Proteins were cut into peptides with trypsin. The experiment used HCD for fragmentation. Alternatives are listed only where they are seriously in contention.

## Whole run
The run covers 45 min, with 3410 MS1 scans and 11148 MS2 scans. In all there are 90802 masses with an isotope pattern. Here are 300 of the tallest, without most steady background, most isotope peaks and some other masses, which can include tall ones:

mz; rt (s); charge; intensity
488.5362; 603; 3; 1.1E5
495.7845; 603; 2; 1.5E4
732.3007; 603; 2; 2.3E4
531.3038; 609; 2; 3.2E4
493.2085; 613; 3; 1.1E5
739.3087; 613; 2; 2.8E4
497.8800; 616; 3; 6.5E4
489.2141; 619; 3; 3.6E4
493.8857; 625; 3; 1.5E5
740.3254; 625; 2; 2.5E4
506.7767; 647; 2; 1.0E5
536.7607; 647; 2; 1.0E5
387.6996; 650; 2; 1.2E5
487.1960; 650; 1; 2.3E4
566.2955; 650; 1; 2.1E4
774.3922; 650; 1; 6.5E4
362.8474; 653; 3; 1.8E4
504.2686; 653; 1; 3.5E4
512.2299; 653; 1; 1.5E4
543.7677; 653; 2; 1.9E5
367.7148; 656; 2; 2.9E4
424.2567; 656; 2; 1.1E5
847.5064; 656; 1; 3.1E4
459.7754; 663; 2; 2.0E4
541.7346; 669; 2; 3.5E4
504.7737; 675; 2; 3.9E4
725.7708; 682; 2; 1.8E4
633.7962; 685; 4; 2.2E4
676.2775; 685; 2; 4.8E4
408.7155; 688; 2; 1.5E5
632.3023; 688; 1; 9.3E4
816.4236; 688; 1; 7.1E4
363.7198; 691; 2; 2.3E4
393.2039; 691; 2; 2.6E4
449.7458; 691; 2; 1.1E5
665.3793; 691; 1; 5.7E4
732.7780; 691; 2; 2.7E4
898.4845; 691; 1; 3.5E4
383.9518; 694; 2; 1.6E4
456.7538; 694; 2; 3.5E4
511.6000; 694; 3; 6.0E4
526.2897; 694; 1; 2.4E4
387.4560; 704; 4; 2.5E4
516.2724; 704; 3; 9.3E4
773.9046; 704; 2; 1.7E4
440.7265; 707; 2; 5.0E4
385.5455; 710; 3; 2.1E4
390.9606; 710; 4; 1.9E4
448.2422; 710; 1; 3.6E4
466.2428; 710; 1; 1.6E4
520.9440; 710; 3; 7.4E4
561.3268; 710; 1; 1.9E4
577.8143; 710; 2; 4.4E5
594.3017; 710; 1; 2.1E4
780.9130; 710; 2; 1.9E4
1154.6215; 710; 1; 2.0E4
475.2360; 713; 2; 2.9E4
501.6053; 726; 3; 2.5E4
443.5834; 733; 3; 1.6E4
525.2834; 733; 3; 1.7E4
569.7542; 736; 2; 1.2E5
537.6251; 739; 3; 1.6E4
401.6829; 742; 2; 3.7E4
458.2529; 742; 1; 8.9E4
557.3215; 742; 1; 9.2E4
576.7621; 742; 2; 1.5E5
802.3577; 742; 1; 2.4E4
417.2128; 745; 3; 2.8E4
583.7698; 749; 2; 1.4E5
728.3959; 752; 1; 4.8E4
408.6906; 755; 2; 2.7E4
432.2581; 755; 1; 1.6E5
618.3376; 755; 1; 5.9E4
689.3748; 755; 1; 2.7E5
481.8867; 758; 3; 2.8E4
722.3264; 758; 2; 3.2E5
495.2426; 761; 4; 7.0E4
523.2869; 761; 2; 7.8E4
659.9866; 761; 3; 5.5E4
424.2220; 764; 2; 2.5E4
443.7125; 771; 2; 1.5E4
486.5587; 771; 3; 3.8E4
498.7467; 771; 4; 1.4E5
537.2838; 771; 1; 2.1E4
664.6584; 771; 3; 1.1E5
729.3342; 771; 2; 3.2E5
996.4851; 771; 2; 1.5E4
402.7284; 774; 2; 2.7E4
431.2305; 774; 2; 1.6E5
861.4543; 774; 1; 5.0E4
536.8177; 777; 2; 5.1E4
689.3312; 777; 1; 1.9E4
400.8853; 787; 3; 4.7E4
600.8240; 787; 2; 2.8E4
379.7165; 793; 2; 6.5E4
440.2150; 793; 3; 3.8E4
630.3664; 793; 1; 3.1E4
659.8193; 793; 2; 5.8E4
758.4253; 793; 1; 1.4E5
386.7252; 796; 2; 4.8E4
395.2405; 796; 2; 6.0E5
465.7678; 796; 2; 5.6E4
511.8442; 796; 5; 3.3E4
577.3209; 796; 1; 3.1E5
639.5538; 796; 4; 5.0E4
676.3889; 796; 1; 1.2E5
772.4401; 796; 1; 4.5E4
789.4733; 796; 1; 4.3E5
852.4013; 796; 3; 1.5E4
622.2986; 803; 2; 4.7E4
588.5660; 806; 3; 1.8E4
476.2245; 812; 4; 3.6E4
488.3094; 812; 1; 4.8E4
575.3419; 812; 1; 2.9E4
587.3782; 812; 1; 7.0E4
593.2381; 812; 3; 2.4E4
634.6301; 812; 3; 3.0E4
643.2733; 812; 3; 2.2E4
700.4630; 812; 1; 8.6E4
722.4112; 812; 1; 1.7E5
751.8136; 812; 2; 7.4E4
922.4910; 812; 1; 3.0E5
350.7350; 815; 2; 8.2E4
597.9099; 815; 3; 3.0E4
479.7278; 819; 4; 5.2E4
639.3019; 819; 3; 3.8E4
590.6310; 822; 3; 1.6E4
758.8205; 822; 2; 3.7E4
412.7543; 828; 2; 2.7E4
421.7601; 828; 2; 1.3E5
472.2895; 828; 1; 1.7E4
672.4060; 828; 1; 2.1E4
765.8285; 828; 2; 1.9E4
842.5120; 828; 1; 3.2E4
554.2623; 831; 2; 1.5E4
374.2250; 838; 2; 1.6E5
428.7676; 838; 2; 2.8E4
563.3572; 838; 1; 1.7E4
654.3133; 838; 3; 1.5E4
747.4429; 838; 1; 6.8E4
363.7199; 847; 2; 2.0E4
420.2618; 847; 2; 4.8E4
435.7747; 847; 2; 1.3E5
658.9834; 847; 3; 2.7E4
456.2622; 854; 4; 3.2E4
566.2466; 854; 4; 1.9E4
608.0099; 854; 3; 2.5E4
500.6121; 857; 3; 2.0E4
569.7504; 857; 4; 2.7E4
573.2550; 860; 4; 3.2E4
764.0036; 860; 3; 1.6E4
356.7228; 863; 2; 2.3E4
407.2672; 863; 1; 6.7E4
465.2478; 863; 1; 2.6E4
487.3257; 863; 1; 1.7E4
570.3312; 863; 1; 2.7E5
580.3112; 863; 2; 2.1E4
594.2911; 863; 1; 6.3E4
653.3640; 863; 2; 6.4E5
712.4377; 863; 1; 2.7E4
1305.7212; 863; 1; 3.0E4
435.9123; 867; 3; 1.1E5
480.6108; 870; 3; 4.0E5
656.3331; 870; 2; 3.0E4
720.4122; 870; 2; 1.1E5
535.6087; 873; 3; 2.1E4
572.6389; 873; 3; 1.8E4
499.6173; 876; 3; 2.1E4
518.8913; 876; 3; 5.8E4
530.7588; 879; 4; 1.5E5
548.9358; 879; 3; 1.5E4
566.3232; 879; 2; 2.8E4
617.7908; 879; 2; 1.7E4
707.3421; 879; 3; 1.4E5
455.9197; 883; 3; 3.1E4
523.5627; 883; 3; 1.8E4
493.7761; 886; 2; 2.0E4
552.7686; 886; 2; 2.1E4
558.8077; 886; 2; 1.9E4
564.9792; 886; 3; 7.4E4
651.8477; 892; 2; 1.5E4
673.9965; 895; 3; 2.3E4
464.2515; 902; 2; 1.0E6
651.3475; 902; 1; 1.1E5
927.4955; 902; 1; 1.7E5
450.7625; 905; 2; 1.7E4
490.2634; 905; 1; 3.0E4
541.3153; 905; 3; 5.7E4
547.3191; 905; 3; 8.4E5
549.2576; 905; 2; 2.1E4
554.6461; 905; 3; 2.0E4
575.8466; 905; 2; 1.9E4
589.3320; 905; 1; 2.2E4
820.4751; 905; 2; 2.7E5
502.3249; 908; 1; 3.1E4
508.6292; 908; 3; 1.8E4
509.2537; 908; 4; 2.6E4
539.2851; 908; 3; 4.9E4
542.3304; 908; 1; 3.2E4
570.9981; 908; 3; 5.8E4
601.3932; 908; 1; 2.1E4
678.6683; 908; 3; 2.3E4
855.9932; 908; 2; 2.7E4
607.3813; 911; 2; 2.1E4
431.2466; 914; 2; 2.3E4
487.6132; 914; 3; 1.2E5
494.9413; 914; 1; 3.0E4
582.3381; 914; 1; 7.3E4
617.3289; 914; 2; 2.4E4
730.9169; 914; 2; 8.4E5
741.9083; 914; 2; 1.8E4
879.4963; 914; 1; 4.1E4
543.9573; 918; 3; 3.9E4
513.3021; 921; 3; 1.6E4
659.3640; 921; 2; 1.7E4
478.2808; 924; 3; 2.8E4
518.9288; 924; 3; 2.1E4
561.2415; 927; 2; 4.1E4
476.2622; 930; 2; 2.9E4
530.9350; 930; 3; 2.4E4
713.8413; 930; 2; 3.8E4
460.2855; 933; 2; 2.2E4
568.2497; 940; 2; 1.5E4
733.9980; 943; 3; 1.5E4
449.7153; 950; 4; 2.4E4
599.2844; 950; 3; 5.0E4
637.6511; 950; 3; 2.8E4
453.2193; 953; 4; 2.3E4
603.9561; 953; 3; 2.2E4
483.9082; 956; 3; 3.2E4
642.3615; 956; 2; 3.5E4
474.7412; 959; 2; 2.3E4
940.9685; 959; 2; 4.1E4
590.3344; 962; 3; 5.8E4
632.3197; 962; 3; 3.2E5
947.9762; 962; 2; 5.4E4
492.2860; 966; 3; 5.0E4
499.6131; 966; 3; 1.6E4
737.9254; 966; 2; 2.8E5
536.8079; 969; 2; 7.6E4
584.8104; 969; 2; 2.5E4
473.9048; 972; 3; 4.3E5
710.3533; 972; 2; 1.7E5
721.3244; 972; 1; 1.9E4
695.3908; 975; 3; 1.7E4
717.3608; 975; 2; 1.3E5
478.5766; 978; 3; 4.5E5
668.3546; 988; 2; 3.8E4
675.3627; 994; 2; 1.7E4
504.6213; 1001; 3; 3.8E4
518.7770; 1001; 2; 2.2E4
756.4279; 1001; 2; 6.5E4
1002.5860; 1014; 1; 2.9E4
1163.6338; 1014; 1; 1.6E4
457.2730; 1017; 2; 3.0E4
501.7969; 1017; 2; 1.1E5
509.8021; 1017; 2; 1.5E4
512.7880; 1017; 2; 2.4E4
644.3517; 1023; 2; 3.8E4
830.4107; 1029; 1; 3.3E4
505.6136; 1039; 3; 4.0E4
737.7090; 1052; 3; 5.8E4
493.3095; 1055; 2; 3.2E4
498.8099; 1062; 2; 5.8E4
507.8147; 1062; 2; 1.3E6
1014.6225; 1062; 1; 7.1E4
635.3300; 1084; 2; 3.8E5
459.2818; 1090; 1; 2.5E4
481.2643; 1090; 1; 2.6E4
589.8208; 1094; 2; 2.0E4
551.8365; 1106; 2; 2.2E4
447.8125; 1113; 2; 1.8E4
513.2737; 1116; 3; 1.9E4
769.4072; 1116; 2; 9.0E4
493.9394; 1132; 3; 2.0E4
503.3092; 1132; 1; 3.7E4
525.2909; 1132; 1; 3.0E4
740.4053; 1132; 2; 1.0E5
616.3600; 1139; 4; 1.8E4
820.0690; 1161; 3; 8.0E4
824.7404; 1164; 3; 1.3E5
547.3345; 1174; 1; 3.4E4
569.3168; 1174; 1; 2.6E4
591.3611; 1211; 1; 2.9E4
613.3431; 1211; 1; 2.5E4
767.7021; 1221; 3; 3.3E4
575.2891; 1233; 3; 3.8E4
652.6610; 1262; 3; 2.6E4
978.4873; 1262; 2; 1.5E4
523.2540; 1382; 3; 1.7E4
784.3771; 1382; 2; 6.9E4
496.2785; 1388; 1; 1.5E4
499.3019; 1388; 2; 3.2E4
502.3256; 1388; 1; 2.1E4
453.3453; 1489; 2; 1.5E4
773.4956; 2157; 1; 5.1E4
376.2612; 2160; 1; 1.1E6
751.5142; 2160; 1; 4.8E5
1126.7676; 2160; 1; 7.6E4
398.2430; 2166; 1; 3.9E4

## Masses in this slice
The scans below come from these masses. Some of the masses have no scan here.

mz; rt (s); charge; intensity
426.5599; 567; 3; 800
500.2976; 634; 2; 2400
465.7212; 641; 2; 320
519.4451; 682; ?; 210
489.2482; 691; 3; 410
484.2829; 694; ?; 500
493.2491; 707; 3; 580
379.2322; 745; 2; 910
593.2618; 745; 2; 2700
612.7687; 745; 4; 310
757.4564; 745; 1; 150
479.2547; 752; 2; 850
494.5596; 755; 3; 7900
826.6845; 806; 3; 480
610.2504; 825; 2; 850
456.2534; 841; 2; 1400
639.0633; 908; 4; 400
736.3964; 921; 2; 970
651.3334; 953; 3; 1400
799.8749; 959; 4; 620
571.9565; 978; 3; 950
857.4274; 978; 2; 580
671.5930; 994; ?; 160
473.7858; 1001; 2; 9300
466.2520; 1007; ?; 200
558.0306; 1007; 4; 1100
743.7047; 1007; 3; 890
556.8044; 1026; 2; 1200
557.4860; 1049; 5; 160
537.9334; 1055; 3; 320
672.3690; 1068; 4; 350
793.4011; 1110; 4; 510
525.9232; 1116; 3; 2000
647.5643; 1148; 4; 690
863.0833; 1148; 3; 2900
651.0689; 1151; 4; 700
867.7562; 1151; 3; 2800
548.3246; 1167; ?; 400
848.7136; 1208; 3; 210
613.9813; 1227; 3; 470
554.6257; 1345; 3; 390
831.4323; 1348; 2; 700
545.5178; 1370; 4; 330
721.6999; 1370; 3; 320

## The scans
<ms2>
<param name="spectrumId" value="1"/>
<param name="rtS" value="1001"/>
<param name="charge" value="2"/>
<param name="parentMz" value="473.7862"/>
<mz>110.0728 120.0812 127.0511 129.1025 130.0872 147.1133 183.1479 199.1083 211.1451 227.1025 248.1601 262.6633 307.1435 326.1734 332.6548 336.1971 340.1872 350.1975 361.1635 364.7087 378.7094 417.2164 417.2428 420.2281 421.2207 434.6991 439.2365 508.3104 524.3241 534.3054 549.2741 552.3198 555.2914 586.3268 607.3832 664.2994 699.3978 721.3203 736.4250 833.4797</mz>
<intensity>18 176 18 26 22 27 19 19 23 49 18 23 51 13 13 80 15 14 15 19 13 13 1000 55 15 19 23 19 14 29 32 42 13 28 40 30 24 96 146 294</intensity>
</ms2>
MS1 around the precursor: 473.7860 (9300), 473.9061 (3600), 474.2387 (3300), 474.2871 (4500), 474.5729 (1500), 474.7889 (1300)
Interpretation: IPEVFLTK - very strong, 99%
Annotation: [(120.08, "Imm-F"), (129.10, "y1-H2O+"), (130.09, "y1-NH3+"), (147.11, "y1+"), (183.15, "a2+"), (199.11, "internal-PE-CO"), (211.15, "b2+"), (227.10, "internal-PE"), (248.16, "y2+"), (326.17, "internal-PEV"), (340.19, "b3+"), (417.24, "y7++"), (508.31, "y4+"), (586.33, "b5+"), (607.38, "y5+"), (736.43, "y6+"), (833.48, "y7+")]
Probably co-isolated: SLHTLFGDELC[Carbamidomethyl]K [z=3] - y2+ 307.14, y3+ 420.23, y4+ 549.27, y5+ 664.30, y6+ 721.32

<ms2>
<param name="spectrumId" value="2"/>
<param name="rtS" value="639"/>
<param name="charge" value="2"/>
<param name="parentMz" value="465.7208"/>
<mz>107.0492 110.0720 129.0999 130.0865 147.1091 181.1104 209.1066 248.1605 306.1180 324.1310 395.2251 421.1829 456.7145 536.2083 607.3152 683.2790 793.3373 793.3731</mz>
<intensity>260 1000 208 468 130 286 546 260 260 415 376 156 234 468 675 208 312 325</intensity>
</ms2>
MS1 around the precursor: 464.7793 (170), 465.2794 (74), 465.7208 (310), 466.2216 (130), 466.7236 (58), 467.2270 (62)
Interpretation: HADPDFTK - very strong, 99%
Annotation: [(110.07, "Imm-H"), (130.09, "y1-NH3+"), (181.11, "a2+"), (209.11, "b2+"), (248.16, "y2+"), (306.12, "b3-H2O+"), (324.13, "b3+"), (395.23, "y3+"), (421.18, "b4+"), (456.71, "parent-H2O++"), (536.21, "b5+"), (607.32, "y5+"), (683.28, "b6+"), (793.37, "y7+")]

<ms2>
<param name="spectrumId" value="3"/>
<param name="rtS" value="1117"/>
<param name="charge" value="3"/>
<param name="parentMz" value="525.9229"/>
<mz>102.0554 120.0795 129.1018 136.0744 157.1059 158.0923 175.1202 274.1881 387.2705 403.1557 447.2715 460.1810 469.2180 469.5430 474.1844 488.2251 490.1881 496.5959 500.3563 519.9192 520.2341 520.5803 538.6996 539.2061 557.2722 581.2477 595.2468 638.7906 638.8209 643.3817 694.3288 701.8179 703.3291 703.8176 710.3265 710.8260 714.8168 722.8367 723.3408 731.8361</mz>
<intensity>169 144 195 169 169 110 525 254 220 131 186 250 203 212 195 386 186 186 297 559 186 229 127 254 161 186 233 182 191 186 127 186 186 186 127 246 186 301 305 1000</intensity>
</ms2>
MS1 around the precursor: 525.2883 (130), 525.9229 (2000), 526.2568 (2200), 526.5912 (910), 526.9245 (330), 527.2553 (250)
Interpretation: LGEYGFQNELIVR, carrying a calcium ion in place of two protons (+37.947 Da) at an undetermined site - strong, 90%
Annotation: [(102.06, "Imm-E"), (120.08, "Imm-F"), (136.07, "Imm-Y"), (158.09, "y1-NH3+"), (175.12, "y1+"), (274.19, "y2+"), (387.27, "y3+"), (469.22, "y11+++"), (488.23, "y12+++"), (500.36, "y4+"), (519.92, "parent-H2O+++"), (520.23, "b5+"), (557.27, "y9++"), (694.33, "y11-H2O++"), (703.33, "y11++"), (722.84, "y12-H2O++"), (723.34, "y12-H2O++ 13C"), (731.84, "y12++")]

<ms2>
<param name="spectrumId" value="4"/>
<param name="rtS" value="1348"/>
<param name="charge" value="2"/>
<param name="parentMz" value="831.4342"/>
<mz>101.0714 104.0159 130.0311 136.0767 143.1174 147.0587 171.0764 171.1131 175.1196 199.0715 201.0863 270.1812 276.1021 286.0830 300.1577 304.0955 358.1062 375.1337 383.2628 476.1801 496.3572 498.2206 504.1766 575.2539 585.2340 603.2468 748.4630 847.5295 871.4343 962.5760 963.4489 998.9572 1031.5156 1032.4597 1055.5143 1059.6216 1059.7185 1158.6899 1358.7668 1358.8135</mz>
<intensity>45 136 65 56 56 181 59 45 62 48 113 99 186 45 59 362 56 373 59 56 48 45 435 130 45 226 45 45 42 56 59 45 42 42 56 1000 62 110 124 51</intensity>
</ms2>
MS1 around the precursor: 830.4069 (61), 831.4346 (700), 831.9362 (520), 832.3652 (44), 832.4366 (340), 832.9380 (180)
Interpretation: C[Carbamidomethyl]E[Methyl]AEVPDVSFLLLR - strong, 90%
Annotation: [(175.12, "y1+"), (201.09, "internal-AE"), (276.10, "a2+"), (286.08, "b2-H2O+"), (300.16, "internal-AEV"), (304.10, "b2+"), (375.13, "b3+"), (476.18, "a4+"), (504.18, "b4+"), (575.25, "a5+"), (585.23, "b5-H2O+"), (603.25, "b5+"), (748.46, "y6+"), (847.53, "y7+"), (962.58, "y8+"), (1059.62, "y9+"), (1158.69, "y10+"), (1358.77, "y12+")]

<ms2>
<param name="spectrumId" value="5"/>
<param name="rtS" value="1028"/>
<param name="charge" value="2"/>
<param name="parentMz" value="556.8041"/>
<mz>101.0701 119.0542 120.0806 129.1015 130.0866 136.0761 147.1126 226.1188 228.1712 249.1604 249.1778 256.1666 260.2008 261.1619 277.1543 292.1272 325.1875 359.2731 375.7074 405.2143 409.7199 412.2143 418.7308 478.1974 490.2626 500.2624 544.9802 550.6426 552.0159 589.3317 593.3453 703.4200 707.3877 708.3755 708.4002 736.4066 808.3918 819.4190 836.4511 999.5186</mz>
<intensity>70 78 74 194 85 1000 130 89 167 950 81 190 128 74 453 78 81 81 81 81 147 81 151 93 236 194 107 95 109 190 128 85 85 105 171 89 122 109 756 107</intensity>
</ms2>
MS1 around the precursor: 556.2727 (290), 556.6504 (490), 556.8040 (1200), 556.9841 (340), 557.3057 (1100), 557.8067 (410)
Interpretation: LYQDFSVLK - very strong, 99%
Annotation: [(101.07, "Imm-Q"), (120.08, "Imm-F"), (129.10, "y1-H2O+"), (130.09, "y1-NH3+"), (136.08, "Imm-Y"), (147.11, "y1+"), (249.16, "a2+"), (260.20, "y2+"), (277.15, "b2+"), (405.21, "b3+"), (409.72, "y7-H2O++"), (418.73, "y7++"), (478.20, "internal-QDFS"), (500.26, "y8++"), (708.40, "y6+"), (819.42, "y7-NH3+"), (836.45, "y7+"), (999.52, "y8+")]

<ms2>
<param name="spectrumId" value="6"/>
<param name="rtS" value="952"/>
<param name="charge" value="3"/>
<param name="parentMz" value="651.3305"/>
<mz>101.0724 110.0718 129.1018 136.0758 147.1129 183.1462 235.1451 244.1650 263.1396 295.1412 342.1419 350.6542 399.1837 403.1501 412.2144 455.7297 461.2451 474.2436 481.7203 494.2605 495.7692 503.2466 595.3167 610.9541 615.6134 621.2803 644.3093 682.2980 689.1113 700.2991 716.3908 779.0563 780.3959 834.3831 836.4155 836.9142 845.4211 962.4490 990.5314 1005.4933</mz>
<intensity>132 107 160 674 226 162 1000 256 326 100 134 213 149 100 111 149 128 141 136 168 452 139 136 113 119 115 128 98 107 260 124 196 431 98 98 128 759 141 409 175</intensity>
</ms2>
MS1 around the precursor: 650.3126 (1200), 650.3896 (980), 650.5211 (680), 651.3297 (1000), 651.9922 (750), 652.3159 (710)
Interpretation: VYPTVNC[Carbamidomethyl]QPLGQTSLM[Oxidation]K - very strong, 99%
Annotation: [(101.07, "Imm-Q"), (129.10, "y1-H2O+"), (136.08, "Imm-Y"), (147.11, "y1+"), (235.15, "a2+"), (263.14, "b2+"), (461.25, "b4+"), (494.26, "y4+"), (495.77, "y9++"), (595.32, "y5+"), (716.39, "y7-CH4SO+"), (780.40, "y7+"), (834.38, "b7+"), (836.42, "y15-H2O++"), (836.91, "y15-NH3++"), (845.42, "y15++"), (962.45, "b8+"), (990.53, "y9+")]

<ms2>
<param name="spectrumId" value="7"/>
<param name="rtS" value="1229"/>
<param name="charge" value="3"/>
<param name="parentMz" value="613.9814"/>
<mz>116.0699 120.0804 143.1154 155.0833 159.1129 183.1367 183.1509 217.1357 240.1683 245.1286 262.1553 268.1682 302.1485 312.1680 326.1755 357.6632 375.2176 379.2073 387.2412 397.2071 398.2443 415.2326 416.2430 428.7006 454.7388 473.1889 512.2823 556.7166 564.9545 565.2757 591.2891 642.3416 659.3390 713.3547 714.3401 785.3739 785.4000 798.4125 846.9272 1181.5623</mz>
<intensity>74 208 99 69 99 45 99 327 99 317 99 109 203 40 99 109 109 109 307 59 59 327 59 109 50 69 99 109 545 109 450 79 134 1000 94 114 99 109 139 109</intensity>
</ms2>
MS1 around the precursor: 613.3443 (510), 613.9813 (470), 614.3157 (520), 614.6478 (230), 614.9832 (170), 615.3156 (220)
Interpretation: FPGIPFPLDAAVE[Methyl]C[Carbamidomethyl]HR - moderate, 80%; or FPGIPFPLDAAVEC[Carbamidomethyl]HR[Methyl] - very weak, 5%
Positional isomers that this scan does not fully resolve.
Annotation under the best match: [(120.08, "Imm-F"), (217.14, "a2+"), (245.13, "b2+"), (302.15, "b3+"), (387.24, "a4+"), (397.21, "internal-PLDA"), (415.23, "b4+"), (428.70, "y7++"), (512.28, "b5+"), (564.95, "y15+++"), (591.29, "y10++"), (713.35, "y12++"), (714.34, "y5+"), (785.37, "y6+"), (798.41, "y14++"), (846.93, "y15++"), (1181.56, "y10+")]

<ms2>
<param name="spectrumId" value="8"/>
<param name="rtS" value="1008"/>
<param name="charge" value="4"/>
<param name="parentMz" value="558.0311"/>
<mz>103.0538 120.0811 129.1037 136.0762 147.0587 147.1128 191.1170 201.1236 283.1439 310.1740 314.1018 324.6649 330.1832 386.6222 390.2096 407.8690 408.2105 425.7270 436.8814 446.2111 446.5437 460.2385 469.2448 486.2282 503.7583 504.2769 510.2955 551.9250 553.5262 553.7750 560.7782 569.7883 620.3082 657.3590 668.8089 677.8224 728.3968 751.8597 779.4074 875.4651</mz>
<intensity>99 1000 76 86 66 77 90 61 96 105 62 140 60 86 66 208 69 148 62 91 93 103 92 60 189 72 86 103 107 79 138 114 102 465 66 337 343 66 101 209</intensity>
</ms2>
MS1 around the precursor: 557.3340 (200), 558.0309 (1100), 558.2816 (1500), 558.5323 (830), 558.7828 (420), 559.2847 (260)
Interpretation: RVDGHTLASSNTDFAFSLYK - very strong, 99%
Annotation: [(120.08, "b2-NH3++"), (129.10, "y1-H2O+"), (136.08, "Imm-Y"), (147.11, "y1+"), (201.12, "internal-SL"), (283.14, "b5++"), (310.17, "y2+"), (324.66, "b6-H2O++"), (390.21, "b7++"), (425.73, "b8++"), (460.24, "b9-H2O++"), (469.24, "b9++"), (503.76, "b10-H2O++"), (510.30, "y4+"), (553.53, "parent-H2O++++"), (553.78, "parent-NH3++++"), (560.78, "b11-H2O++"), (569.79, "b11++"), (620.31, "b12++"), (657.36, "y5+"), (668.81, "b13-H2O++"), (677.82, "b13++"), (728.40, "y6+"), (779.41, "b7+"), (875.47, "y7+")]

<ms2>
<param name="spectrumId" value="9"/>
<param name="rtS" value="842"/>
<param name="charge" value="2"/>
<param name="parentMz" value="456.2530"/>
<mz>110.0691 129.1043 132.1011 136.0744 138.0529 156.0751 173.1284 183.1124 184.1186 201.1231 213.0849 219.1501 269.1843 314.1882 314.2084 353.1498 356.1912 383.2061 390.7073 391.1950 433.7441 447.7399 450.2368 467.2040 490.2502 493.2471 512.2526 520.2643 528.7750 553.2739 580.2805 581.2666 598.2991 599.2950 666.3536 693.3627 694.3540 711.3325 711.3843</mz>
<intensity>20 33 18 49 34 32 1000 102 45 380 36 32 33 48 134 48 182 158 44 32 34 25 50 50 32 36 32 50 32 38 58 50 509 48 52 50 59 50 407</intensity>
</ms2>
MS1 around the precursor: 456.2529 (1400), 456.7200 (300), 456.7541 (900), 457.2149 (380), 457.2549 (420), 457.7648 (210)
Interpretation: SLISQHNI - very strong, 98%
Annotation: [(110.07, "Imm-H"), (132.10, "y1+"), (173.13, "a2+"), (183.11, "b2-H2O+"), (201.12, "b2+"), (314.21, "b3+"), (356.19, "y6++"), (383.21, "y3+"), (390.71, "b7++"), (447.74, "parent-NH3++"), (467.20, "internal-SQHN"), (580.28, "y5-H2O+"), (581.27, "y5-NH3+"), (598.30, "y5+"), (666.35, "b6+"), (693.36, "y6-H2O+"), (694.35, "y6-NH3+"), (711.38, "y6+")]

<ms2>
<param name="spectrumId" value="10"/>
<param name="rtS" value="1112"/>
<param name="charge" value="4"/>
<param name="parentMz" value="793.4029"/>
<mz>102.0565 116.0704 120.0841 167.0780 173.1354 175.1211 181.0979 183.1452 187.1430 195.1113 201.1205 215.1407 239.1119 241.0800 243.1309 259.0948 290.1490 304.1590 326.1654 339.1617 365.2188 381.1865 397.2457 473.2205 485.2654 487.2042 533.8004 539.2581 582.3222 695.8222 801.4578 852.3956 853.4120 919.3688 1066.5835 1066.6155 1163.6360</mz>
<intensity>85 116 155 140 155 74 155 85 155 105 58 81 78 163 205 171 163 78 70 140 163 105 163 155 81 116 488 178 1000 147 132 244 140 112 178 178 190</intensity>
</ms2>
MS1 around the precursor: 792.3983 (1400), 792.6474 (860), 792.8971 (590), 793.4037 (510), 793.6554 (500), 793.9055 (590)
Interpretation: THAAGTPSEPSATVTIEELDPPPAPTLTVDR - strong, 90%
Annotation: [(102.06, "Imm-E"), (175.12, "y1+"), (187.14, "internal-TI-CO"), (195.11, "y3++"), (215.14, "internal-TI"), (239.11, "b2+"), (241.08, "internal-EE-H2O"), (259.09, "internal-EE"), (290.15, "y2+"), (381.19, "b4+"), (485.27, "y9++"), (487.20, "internal-EELD"), (533.80, "y10++"), (539.26, "b6+"), (582.32, "y11++"), (695.82, "b15-H2O++"), (801.46, "y7+"), (852.40, "b9+"), (1066.58, "y10+"), (1163.64, "y11+")]

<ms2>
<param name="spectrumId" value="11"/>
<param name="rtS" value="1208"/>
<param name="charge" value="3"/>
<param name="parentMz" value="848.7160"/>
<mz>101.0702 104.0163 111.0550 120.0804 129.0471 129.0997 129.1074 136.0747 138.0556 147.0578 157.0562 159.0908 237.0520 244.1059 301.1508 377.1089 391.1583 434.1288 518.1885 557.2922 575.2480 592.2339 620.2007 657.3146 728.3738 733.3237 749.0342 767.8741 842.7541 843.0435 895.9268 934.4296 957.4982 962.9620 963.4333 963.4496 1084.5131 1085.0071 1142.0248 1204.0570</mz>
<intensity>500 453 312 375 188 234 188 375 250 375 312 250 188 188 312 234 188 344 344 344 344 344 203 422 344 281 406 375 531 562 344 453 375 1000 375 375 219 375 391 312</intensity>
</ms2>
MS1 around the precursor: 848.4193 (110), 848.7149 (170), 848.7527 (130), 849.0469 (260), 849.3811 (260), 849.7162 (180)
Interpretation: C[Propionamide]SDGWGFDATTLDEHGNM[Oxidation]LFLK - weak, 40%
Annotation: [(120.08, "Imm-F"), (147.06, "a1+"), (159.09, "Imm-W"), (377.11, "b3+"), (391.16, "internal-GFDA"), (434.13, "b4+"), (767.87, "y13++"), (843.04, "parent-NH3+++"), (962.96, "y17++"), (1084.51, "y19++"), (1085.01, "y19++ 13C"), (1142.02, "y20++")]

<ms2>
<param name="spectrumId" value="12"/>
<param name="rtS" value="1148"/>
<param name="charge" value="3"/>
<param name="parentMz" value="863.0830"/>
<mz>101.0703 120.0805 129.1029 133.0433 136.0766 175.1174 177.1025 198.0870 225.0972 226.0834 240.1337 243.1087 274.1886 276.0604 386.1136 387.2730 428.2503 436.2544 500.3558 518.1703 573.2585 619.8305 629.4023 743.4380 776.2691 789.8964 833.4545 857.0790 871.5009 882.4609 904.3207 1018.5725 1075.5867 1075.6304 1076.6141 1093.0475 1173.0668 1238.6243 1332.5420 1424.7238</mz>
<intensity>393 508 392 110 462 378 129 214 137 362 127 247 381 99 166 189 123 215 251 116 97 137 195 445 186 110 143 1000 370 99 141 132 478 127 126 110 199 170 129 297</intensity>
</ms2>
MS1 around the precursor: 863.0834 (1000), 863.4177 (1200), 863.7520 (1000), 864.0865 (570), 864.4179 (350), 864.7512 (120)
Relative to scan 3, the neutral mass is about 1011.48 Da heavier. The peaks in common include that scan's y1+, y2+, y3+ and y4+.
Interpretation: QNC[Carbamidomethyl]DQFEKLGEYGFQNELIVR - very strong, 99%
Annotation: [(101.07, "a1+"), (120.08, "Imm-F"), (133.04, "Imm-C(cam)"), (136.08, "Imm-Y"), (175.12, "y1+"), (225.10, "b2-H2O+"), (226.08, "b2-NH3+"), (243.11, "b2+"), (274.19, "y2+"), (386.11, "b3-NH3+"), (387.27, "y3+"), (428.25, "internal-EKLG"), (436.25, "y7++"), (500.36, "y4+"), (518.17, "b4+"), (573.26, "b9-H2O++"), (619.83, "y10++"), (629.40, "y5+"), (743.44, "y6+"), (776.27, "b6-NH3+"), (833.45, "y14++"), (857.08, "parent-H2O+++"), (871.50, "y7+"), (904.32, "b7-H2O+"), (1018.57, "y8+"), (1075.59, "y9+"), (1093.05, "y18++"), (1173.07, "y19++"), (1332.54, "b11-NH3+"), (1424.72, "y12+")]

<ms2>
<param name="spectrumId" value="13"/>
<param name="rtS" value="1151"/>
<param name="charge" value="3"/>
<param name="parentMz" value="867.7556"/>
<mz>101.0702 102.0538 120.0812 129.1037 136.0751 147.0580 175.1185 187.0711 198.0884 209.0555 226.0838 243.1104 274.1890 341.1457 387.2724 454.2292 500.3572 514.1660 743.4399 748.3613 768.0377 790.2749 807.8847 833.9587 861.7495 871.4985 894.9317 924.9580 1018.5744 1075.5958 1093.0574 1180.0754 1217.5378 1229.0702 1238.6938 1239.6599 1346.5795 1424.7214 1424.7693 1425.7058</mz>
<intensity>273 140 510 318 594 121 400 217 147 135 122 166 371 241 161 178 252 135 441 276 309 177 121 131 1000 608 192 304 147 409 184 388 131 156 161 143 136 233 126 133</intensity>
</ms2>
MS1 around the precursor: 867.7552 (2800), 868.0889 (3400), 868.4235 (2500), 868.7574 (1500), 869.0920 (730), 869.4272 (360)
Compared with scan 12, this peptide measures about 14.02 Da heavier. The peaks in common include scan 12's y3+, y4+, y6+, y7+, y8+, y9+, y12+ and y18++. Moved by the same mass, divided by the ion's charge: scan 12's y19++ to 1180.08.
Interpretation: QNC[Propionamide]DQFEKLGEYGFQNELIVR - strong, 90%
Annotation: [(101.07, "a1+"), (102.05, "Imm-E"), (120.08, "Imm-F"), (136.08, "Imm-Y"), (175.12, "y1+"), (187.07, "internal-GE"), (226.08, "b2-NH3+"), (243.11, "b2+"), (274.19, "y2+"), (387.27, "y3+"), (500.36, "y4+"), (514.17, "b4-H2O+"), (743.44, "y6+"), (790.27, "b6-NH3+"), (861.75, "parent-H2O+++"), (871.50, "y7+"), (1018.57, "y8+"), (1075.60, "y9+"), (1093.06, "y18++"), (1180.08, "y19++"), (1217.54, "b10-NH3+"), (1346.58, "b11-NH3+"), (1424.72, "y12+")]

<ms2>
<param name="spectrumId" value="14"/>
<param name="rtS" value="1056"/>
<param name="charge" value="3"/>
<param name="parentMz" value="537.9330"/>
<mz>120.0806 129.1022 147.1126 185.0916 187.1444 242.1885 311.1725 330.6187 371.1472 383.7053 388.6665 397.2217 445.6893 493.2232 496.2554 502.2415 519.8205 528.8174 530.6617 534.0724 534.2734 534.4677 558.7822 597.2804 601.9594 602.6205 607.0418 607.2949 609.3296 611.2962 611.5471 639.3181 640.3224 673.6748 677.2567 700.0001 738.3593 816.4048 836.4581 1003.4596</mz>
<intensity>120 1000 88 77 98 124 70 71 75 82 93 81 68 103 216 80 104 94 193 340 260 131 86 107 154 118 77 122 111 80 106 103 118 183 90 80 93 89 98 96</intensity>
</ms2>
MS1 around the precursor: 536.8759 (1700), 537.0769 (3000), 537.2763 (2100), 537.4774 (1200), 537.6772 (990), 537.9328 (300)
Interpretation: QTDM[Oxidation]QGVNLLFSSR - strong, 90%
Annotation: [(120.08, "Imm-F"), (496.26, "y4+"), (609.33, "y5+"), (677.26, "b6+"), (836.46, "y7+"), (1003.46, "b9+")]

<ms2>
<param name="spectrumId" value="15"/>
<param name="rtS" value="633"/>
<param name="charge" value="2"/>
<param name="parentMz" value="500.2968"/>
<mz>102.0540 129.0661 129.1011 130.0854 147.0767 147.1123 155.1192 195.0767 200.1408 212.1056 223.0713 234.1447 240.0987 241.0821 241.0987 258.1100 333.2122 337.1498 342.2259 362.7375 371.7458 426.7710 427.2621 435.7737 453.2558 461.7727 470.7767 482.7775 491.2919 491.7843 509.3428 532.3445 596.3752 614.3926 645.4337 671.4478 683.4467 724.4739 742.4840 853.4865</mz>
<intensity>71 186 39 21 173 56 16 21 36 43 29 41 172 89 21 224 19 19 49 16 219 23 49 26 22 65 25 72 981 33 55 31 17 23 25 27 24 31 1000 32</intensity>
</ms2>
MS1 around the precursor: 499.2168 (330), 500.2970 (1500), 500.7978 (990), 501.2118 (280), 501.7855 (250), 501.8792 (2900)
Interpretation: QEALPKVSK - very strong, 98%
Annotation: [(102.05, "Imm-E"), (129.10, "y1-H2O+"), (130.09, "y1-NH3+"), (147.11, "y1+"), (234.14, "y2+"), (240.10, "b2-H2O+"), (241.08, "b2-NH3+"), (258.11, "b2+"), (333.21, "y3+"), (362.74, "y7-H2O++"), (371.75, "y7++"), (427.26, "y8-H2O++"), (491.29, "parent-H2O++"), (491.78, "parent-NH3++"), (671.45, "y6+"), (724.47, "y7-H2O+"), (742.48, "y7+"), (853.49, "b8+")]

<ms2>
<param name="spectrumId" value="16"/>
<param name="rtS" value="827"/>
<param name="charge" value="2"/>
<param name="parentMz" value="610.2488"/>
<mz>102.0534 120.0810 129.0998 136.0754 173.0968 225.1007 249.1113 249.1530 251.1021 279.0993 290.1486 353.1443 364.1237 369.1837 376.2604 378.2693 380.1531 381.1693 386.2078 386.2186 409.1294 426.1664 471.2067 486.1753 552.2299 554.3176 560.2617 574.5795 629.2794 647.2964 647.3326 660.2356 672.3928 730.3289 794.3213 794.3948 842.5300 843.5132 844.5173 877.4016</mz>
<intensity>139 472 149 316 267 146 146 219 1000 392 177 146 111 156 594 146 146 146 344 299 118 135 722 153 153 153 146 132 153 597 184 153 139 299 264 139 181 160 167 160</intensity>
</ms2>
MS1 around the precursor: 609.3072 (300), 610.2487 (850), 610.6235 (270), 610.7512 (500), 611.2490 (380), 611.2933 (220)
Interpretation: DYFM[Oxidation]SC[Propionamide]PNR - strong, 90%
Annotation: [(120.08, "Imm-F"), (136.08, "Imm-Y"), (251.10, "a2+"), (279.10, "b2+"), (369.18, "y3-NH3+"), (386.22, "y3+"), (426.17, "b3+"), (471.21, "y7++"), (560.26, "y4+"), (629.28, "y5-H2O+"), (647.30, "y5+"), (660.24, "b5+"), (730.33, "y6-CH4SO+"), (794.32, "y6+"), (877.40, "y7-CH4SO+")]

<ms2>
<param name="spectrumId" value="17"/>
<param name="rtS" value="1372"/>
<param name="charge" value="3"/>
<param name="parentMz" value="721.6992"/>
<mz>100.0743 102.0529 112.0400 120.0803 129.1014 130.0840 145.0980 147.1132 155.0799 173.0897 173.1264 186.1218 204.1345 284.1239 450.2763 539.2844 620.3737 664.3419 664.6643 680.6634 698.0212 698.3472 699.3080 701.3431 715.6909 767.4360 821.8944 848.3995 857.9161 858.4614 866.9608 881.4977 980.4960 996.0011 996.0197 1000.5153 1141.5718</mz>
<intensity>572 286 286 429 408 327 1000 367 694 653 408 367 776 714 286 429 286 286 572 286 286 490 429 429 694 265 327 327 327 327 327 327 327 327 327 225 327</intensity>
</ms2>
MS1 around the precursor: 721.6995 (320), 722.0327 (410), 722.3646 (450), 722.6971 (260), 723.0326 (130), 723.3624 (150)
Interpretation: ATEEQLKTVMENFVAFVGK + a sodium ion in place of a proton (+21.982 Da) (site open) - strong, 90%
Annotation: [(120.08, "Imm-F"), (129.10, "y1-H2O+"), (130.08, "y1-NH3+"), (145.10, "a2+"), (147.11, "y1+"), (155.08, "b2-H2O+"), (173.09, "b2+"), (204.13, "y2+"), (284.12, "b3-H2O+"), (450.28, "y4+"), (620.37, "y6+"), (698.02, "y18+++"), (715.69, "parent-H2O+++"), (767.44, "y7+"), (821.89, "b14++"), (848.40, "b15-H2O++"), (866.96, "y15++"), (881.50, "y8+"), (980.50, "b17++"), (996.00, "y17++"), (1000.52, "b9+")]

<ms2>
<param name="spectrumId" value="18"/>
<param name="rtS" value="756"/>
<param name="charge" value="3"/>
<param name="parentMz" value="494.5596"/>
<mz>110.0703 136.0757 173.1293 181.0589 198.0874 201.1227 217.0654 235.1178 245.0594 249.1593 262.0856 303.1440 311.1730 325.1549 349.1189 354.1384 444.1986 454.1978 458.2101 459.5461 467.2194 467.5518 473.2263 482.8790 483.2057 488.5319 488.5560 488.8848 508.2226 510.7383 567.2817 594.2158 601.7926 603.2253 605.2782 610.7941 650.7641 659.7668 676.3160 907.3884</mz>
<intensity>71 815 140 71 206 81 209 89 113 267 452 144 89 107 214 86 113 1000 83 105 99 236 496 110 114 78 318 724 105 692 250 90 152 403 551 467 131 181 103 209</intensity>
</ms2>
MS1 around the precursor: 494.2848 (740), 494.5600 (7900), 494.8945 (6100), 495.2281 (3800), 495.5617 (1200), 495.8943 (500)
Interpretation: M[Oxidation]NSLLGC[Propionamide]APHQHS - moderate, 75%
Annotation: [(110.07, "Imm-H"), (173.13, "internal-SL-CO"), (198.09, "b2-CH4SO+"), (201.12, "internal-SL"), (235.12, "internal-PH"), (245.06, "b2-NH3+"), (262.09, "b2+"), (303.14, "y5++"), (349.12, "b3+"), (354.14, "y3-NH3+"), (444.20, "b4-H2O+"), (454.20, "y8++"), (473.23, "parent-CH4SO+++"), (488.56, "parent-H2O+++"), (488.88, "parent-NH3+++"), (508.22, "y4+"), (510.74, "y9++"), (567.28, "y10++"), (601.79, "y11-H2O++"), (605.28, "y5+"), (610.79, "y11++"), (676.32, "y6+"), (907.39, "y8+")]

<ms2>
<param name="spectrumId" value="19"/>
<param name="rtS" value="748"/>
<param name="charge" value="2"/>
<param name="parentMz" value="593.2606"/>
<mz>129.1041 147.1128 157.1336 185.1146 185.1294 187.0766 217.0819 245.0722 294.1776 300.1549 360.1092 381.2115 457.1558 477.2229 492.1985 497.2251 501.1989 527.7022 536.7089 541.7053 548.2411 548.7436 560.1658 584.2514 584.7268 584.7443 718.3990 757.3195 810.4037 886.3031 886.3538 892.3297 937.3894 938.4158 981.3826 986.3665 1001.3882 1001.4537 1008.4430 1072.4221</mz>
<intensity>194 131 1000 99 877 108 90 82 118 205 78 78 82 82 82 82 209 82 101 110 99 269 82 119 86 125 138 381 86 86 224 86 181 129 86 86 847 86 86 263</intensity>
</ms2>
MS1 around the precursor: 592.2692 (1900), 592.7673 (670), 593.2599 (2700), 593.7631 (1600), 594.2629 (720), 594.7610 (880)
Interpretation: LADEDM[Oxidation]NSFK - very strong, 99%
Annotation: [(147.11, "y1+"), (157.13, "a2+"), (185.13, "b2+"), (294.18, "y2+"), (300.15, "b3+"), (381.21, "y3+"), (492.20, "y8-H2O++"), (501.20, "y8++"), (527.70, "y9-H2O++"), (536.71, "y9++"), (584.25, "parent-H2O++"), (584.74, "parent-NH3++"), (757.32, "y6+"), (886.35, "y7+"), (892.33, "b8+"), (937.39, "y8-CH4SO+"), (1001.39, "y8+"), (1072.42, "y9+")]

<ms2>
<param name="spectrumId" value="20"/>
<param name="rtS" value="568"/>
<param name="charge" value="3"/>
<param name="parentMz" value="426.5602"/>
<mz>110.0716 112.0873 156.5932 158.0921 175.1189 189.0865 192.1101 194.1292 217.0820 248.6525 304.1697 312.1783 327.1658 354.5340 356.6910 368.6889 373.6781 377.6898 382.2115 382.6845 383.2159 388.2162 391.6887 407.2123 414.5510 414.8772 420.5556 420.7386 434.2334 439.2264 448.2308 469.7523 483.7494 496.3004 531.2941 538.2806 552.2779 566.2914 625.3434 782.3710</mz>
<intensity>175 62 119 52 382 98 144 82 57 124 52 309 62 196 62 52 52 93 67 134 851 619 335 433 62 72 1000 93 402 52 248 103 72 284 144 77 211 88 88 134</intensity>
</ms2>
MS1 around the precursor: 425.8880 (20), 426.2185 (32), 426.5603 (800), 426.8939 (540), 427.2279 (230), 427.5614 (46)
Interpretation: DKH[Carbamidomethyl]KSEIAHR - very weak, 15%; or [Carbamidomethyl]-DKHKSEIAHR - very weak, 10%; or DK[Carbamidomethyl]HKSEIAHR - very weak, 10%
Positional isomers that this scan does not fully resolve.
Annotation under the best match: [(110.07, "Imm-H"), (112.09, "Imm-R-NH3"), (156.59, "y2++"), (158.09, "y1-NH3+"), (175.12, "y1+"), (189.09, "internal-SE-CO"), (192.11, "y3++"), (217.08, "internal-SE"), (248.65, "y4++"), (304.17, "y5-H2O++"), (312.18, "y2+"), (327.17, "b5++"), (356.69, "y6++"), (382.68, "b6-H2O++"), (383.22, "y3+"), (388.22, "y9+++"), (391.69, "b6++"), (420.56, "parent-H2O+++"), (420.74, "y7++"), (439.23, "b7-H2O++"), (448.23, "b7++"), (483.75, "b8++"), (496.30, "y4+"), (552.28, "b9++"), (625.34, "y5+"), (782.37, "b6+")]

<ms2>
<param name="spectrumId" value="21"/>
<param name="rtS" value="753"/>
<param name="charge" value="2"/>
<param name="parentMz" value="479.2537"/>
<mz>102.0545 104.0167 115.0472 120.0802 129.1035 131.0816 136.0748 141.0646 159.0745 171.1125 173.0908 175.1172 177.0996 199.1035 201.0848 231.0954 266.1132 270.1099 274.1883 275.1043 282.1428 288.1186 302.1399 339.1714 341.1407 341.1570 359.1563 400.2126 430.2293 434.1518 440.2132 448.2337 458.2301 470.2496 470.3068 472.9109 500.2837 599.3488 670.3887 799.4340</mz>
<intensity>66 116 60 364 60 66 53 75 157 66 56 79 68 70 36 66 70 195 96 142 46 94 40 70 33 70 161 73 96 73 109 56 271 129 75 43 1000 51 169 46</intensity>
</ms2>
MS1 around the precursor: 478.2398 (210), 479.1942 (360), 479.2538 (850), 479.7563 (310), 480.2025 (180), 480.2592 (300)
Interpretation: GTEAVPEVR - very strong, 99%
Annotation: [(102.05, "Imm-E"), (131.08, "a2+"), (141.06, "b2-H2O+"), (159.07, "b2+"), (171.11, "internal-AV"), (175.12, "y1+"), (231.10, "internal-TE"), (270.11, "b3-H2O+"), (274.19, "y2+"), (288.12, "b3+"), (341.14, "b4-H2O+"), (359.16, "b4+"), (400.21, "y7++"), (430.23, "a5+"), (440.21, "b5-H2O+"), (458.23, "b5+"), (470.25, "parent-H2O++"), (500.28, "y4+"), (599.35, "y5+"), (670.39, "y6+"), (799.43, "y7+")]

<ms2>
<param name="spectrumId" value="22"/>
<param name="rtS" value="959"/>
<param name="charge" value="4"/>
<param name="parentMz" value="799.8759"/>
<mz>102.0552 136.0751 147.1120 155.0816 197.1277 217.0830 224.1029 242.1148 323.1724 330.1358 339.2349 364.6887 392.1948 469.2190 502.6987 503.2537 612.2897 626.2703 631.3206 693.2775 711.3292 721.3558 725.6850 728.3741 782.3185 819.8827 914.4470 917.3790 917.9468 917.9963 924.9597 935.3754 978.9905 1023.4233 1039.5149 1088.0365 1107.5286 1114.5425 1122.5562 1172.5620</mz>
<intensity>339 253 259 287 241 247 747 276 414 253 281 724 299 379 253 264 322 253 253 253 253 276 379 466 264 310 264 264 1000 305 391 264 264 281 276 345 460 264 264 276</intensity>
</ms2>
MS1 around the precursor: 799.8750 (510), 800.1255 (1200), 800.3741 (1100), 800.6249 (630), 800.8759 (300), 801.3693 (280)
Interpretation: SEGSSC[Propionamide]ALESPGSVPVGIC[Carbamidomethyl]HGSLGEPQGNQGK - very weak, 35%
Annotation: [(102.06, "Imm-E"), (147.11, "y1+"), (155.08, "internal-PG"), (197.13, "internal-VP"), (217.08, "b2+"), (224.10, "internal-SPG-H2O"), (242.11, "internal-SPG"), (364.69, "y7++"), (503.25, "y5+"), (612.29, "y18+++"), (631.32, "y6+"), (711.33, "y7-NH3+"), (725.69, "y22+++"), (728.37, "y7+"), (819.88, "y16++"), (914.45, "y9+"), (917.38, "b9-H2O+"), (917.95, "y18++"), (935.38, "b9+"), (1039.51, "y21++"), (1088.04, "y22++"), (1114.54, "y11+"), (1122.56, "y23-H2O++")]

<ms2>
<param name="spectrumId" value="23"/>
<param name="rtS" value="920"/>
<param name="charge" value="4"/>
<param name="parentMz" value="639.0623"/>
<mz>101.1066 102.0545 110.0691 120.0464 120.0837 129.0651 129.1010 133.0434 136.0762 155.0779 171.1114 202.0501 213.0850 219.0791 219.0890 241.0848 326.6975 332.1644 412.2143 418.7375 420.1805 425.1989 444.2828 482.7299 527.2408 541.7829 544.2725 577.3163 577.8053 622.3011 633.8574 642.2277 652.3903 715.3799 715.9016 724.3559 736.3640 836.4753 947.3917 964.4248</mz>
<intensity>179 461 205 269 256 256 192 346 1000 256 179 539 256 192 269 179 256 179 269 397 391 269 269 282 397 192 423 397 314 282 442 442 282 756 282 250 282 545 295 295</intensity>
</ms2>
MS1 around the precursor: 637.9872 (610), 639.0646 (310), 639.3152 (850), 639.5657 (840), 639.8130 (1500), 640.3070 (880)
Interpretation: KSVDNYQEC[Carbamidomethyl]YLAM[Oxidation]VPSHAVVAR - strong, 90%
Annotation: [(101.11, "a1+"), (102.05, "Imm-E"), (110.07, "Imm-H"), (133.04, "Imm-C(cam)"), (136.08, "Imm-Y"), (171.11, "internal-AV"), (219.08, "internal-AM[Oxidation]"), (326.70, "y6++"), (332.16, "internal-LAM[Oxidation]"), (412.21, "b4-H2O+"), (418.74, "y8++"), (482.73, "b8++"), (527.24, "b5-NH3+"), (541.78, "y10++"), (544.27, "b5+"), (577.32, "y11++"), (633.86, "y12++"), (652.39, "y6+"), (715.38, "y13++"), (836.48, "y8+"), (947.39, "b8-NH3+"), (964.42, "b8+")]

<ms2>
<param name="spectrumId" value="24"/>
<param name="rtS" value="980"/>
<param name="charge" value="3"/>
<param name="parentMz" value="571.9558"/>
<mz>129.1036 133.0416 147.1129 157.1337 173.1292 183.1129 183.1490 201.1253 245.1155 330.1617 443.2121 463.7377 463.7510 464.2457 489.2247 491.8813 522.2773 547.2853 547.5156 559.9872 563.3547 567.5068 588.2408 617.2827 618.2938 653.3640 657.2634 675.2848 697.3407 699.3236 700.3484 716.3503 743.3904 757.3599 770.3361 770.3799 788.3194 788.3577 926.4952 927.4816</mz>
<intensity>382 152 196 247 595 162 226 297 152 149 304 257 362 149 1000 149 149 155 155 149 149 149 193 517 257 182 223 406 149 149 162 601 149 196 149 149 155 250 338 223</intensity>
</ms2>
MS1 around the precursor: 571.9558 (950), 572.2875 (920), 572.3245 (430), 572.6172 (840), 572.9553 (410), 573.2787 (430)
Interpretation: TVEAC[Carbamidomethyl]NLPIVQGPC[Carbamidomethyl]R - very strong, 99%
Annotation: [(133.04, "Imm-C(cam)"), (173.13, "a2+"), (183.11, "b2-H2O+"), (201.13, "b2+"), (245.12, "y4++"), (330.16, "b3+"), (463.75, "y8++"), (489.22, "y4+"), (617.28, "y5+"), (657.26, "b6-H2O+"), (675.28, "b6+"), (699.32, "y6-NH3+"), (716.35, "y6+"), (757.36, "y13++"), (770.34, "b7-H2O+"), (788.36, "b7+"), (926.50, "y8+")]

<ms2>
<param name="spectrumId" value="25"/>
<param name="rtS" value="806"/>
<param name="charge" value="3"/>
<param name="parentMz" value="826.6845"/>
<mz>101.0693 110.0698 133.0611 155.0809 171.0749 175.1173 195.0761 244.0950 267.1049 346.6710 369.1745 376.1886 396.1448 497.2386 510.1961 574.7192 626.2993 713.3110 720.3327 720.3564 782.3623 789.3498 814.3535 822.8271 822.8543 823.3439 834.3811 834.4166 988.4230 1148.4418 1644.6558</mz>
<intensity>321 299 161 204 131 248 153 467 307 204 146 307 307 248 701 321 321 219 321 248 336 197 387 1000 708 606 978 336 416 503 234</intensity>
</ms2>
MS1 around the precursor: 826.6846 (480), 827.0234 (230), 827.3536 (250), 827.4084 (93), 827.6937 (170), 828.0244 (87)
Interpretation: HEENPINPGVDQC[Carbamidomethyl]C[Propionamide]TSSYSNR - strong, 90%
Annotation: [(101.07, "Imm-Q"), (110.07, "Imm-H"), (155.08, "internal-PG"), (175.12, "y1+"), (267.10, "b2+"), (369.17, "internal-PGVD"), (376.19, "y3+"), (396.14, "b3+"), (510.20, "b4+"), (574.72, "y9++"), (626.30, "y5+"), (713.31, "y6+"), (720.33, "b6+"), (814.35, "y7+"), (822.83, "y14++"), (834.38, "b7+"), (988.42, "y8+"), (1148.44, "y9+"), (1644.66, "y14+")]

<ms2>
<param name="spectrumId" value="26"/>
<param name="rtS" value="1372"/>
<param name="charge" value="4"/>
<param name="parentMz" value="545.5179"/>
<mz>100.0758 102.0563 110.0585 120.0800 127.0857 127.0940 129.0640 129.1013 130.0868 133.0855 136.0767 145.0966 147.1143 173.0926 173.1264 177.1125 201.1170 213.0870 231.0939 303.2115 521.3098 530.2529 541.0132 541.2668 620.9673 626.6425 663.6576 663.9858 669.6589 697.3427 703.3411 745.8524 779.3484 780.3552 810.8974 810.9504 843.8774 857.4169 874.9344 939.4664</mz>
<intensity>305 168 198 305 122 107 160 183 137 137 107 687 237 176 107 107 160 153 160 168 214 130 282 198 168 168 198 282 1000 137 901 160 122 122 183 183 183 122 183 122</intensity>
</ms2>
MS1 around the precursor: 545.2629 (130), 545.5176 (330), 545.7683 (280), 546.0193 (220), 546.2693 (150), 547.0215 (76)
Interpretation: ATEEQLKTVMENFVAFVGK with a calcium ion in place of two protons (+37.947 Da) (unlocalised) - weak, 40%
Annotation: [(102.06, "Imm-E"), (120.08, "Imm-F"), (129.10, "y1-H2O+"), (130.09, "y1-NH3+"), (145.10, "a2+"), (147.11, "y1+"), (173.09, "b2+"), (521.31, "y5+"), (541.01, "parent-H2O++++"), (541.27, "parent-NH3++++"), (626.64, "y16+++"), (669.66, "y17+++"), (703.34, "y18+++"), (745.85, "y13-NH3++"), (780.36, "b13++"), (810.90, "y14++"), (874.93, "y15++"), (939.47, "y16++")]

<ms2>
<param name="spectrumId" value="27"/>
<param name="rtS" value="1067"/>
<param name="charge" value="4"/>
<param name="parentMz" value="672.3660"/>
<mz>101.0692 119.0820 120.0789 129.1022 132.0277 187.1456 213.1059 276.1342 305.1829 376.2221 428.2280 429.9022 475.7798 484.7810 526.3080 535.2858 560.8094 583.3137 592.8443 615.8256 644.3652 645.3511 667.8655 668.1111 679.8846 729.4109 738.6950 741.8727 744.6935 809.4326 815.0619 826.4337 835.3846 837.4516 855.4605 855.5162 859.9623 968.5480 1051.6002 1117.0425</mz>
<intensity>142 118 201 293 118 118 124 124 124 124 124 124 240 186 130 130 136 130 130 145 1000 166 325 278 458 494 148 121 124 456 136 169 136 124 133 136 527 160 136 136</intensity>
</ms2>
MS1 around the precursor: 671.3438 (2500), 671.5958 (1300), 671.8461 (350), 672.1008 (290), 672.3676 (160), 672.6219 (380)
Interpretation: VLRPGSSASLTC[Carbamidomethyl]VAPLSGVDFQLRR - strong, 90%
Annotation: [(120.08, "Imm-F"), (276.13, "internal-FQ"), (429.90, "y11+++"), (475.78, "b10-H2O++"), (484.78, "b10++"), (526.31, "b11-H2O++"), (644.37, "y11++"), (667.87, "parent-H2O++++"), (668.11, "parent-NH3++++"), (679.88, "y12++"), (729.41, "y13++"), (809.43, "y14++"), (837.45, "b9-H2O+"), (855.46, "b9+"), (859.96, "y15++"), (968.55, "b10+"), (1051.60, "b11-H2O+")]

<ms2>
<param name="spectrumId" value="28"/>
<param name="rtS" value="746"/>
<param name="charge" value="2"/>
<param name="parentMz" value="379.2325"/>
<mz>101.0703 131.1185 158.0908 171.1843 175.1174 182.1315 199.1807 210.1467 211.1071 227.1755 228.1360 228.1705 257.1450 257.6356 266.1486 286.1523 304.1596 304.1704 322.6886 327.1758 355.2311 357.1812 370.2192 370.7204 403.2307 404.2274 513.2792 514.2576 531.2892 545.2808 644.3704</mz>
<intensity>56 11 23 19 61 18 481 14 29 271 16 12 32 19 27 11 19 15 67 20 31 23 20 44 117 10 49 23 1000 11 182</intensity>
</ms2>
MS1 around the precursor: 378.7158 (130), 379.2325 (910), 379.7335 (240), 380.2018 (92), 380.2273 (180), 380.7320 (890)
Interpretation: LLAGLDR - strong, 90%
Annotation: [(158.09, "y1-NH3+"), (175.12, "y1+"), (199.18, "a2+"), (227.18, "b2+"), (257.15, "y5-H2O++"), (257.64, "y5-NH3++"), (266.15, "y5++"), (322.69, "y6++"), (355.23, "b4+"), (370.72, "parent-NH3++"), (403.23, "y3+"), (513.28, "y5-H2O+"), (514.26, "y5-NH3+"), (531.29, "y5+"), (644.37, "y6+")]

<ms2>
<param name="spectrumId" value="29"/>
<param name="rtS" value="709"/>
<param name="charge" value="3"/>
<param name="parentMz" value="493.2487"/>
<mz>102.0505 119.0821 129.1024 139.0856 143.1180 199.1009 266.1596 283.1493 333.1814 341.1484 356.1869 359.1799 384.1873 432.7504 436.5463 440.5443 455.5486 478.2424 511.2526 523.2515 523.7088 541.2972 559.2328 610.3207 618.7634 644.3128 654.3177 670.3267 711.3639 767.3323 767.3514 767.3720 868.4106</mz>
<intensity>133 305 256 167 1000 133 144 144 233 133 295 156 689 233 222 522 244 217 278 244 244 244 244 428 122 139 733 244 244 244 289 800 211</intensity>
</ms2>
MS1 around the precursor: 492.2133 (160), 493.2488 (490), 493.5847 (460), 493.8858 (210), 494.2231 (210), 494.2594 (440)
Interpretation: [Carbamidomethyl]-LPENVTPEEQHK - weak, 40%
Annotation: [(129.10, "y1-H2O+"), (143.12, "a1+"), (266.16, "y2-H2O+"), (341.15, "internal-PEN"), (384.19, "y6++"), (436.55, "y11+++"), (511.25, "b4+"), (610.32, "b5+"), (654.32, "y11++"), (670.33, "y5+"), (711.36, "b6+"), (767.37, "y6+"), (868.41, "y7+")]

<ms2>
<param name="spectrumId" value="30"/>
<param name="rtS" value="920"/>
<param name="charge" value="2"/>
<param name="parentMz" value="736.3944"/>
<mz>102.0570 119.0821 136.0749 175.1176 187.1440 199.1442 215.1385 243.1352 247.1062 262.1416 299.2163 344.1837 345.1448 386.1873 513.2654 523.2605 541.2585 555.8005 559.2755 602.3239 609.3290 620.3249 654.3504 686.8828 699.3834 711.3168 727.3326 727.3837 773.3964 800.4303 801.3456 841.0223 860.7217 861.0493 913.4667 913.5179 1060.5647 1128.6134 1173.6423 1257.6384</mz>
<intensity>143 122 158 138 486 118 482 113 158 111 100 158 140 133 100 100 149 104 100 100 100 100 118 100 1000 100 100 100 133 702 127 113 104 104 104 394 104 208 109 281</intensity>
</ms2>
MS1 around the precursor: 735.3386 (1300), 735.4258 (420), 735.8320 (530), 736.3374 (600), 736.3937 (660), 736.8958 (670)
Interpretation: TLESQLTPQAVER - very strong, 99%
Annotation: [(102.06, "Imm-E"), (175.12, "y1+"), (187.14, "a2+"), (215.14, "b2+"), (243.14, "internal-LE"), (344.18, "b3+"), (345.14, "internal-ESQ"), (541.26, "b5-H2O+"), (555.80, "y10-H2O++"), (559.28, "b5+"), (602.32, "y5+"), (620.32, "y11-H2O++"), (654.35, "b6-H2O+"), (699.38, "y6+"), (727.38, "parent-H2O++"), (773.40, "b7+"), (800.43, "y7+"), (913.52, "y8+"), (1128.61, "y10+"), (1257.64, "y11+")]

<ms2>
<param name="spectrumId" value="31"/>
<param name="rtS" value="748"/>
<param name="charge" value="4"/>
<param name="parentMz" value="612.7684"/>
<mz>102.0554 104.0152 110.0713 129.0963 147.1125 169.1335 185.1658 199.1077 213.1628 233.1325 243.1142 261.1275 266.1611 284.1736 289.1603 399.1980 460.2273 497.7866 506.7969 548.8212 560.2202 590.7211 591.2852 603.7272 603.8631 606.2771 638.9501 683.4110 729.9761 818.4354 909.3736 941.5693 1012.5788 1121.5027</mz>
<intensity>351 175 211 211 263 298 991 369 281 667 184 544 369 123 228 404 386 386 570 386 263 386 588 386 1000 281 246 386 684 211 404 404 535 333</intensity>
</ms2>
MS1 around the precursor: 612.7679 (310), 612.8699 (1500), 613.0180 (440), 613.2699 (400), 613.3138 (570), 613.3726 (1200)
Interpretation: M[Oxidation]LADSPPQDHSC[Propionamide]C[Carbamidomethyl]SGALYHGSK - very weak, 35%
Annotation: [(110.07, "Imm-H"), (147.11, "y1+"), (233.13, "a2+"), (243.11, "b2-H2O+"), (261.13, "b2+"), (460.23, "y9++"), (591.29, "y5+"), (638.95, "y17+++"), (729.98, "y20+++"), (909.37, "y16++")]

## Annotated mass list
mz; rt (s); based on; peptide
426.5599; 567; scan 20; DKH[Carbamidomethyl]KSEIAHR (only a guess)
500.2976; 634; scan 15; QEALPKVSK
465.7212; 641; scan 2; HADPDFTK
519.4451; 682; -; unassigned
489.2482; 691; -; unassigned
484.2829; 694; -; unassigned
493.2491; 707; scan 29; [Carbamidomethyl]-LPENVTPEEQHK (only a guess)
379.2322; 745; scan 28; LLAGLDR
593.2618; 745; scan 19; LADEDM[Oxidation]NSFK
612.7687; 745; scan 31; M[Oxidation]LADSPPQDHSC[Propionamide]C[Carbamidomethyl]SGALYHGSK (only a guess)
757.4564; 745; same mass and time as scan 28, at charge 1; LLAGLDR
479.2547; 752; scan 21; GTEAVPEVR
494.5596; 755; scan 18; M[Oxidation]NSLLGC[Propionamide]APHQHS (uncertain)
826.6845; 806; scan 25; HEENPINPGVDQC[Carbamidomethyl]C[Propionamide]TSSYSNR
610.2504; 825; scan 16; DYFM[Oxidation]SC[Propionamide]PNR
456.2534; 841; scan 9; SLISQHNI
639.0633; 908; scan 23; KSVDNYQEC[Carbamidomethyl]YLAM[Oxidation]VPSHAVVAR
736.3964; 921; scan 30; TLESQLTPQAVER
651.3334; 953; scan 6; VYPTVNC[Carbamidomethyl]QPLGQTSLM[Oxidation]K
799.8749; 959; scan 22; SEGSSC[Propionamide]ALESPGSVPVGIC[Carbamidomethyl]HGSLGEPQGNQGK (only a guess)
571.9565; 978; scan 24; TVEAC[Carbamidomethyl]NLPIVQGPC[Carbamidomethyl]R
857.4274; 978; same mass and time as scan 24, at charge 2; TVEAC[Carbamidomethyl]NLPIVQGPC[Carbamidomethyl]R
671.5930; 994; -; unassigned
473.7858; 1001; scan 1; IPEVFLTK
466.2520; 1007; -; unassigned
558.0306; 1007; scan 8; RVDGHTLASSNTDFAFSLYK
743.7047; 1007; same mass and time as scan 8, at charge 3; RVDGHTLASSNTDFAFSLYK
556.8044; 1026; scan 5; LYQDFSVLK
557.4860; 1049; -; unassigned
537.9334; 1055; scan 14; QTDM[Oxidation]QGVNLLFSSR
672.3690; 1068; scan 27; VLRPGSSASLTC[Carbamidomethyl]VAPLSGVDFQLRR
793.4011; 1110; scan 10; THAAGTPSEPSATVTIEELDPPPAPTLTVDR
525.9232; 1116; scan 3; LGEYGFQNELIVR + a calcium ion in place of two protons (+37.947 Da) (site open)
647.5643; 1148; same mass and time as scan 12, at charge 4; QNC[Carbamidomethyl]DQFEKLGEYGFQNELIVR
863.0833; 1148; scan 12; QNC[Carbamidomethyl]DQFEKLGEYGFQNELIVR
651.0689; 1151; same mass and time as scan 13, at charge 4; QNC[Propionamide]DQFEKLGEYGFQNELIVR
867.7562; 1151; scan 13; QNC[Propionamide]DQFEKLGEYGFQNELIVR
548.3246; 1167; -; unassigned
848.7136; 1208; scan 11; C[Propionamide]SDGWGFDATTLDEHGNM[Oxidation]LFLK (only a guess)
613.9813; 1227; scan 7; FPGIPFPLDAAVE[Methyl]C[Carbamidomethyl]HR (site uncertain)
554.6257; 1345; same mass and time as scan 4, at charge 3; C[Carbamidomethyl]E[Methyl]AEVPDVSFLLLR
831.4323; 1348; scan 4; C[Carbamidomethyl]E[Methyl]AEVPDVSFLLLR
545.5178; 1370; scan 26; ATEEQLKTVMENFVAFVGK with a calcium ion in place of two protons (+37.947 Da) (unlocalised) (only a guess)
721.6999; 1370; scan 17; ATEEQLKTVMENFVAFVGK + a sodium ion in place of a proton (+21.982 Da) (site open)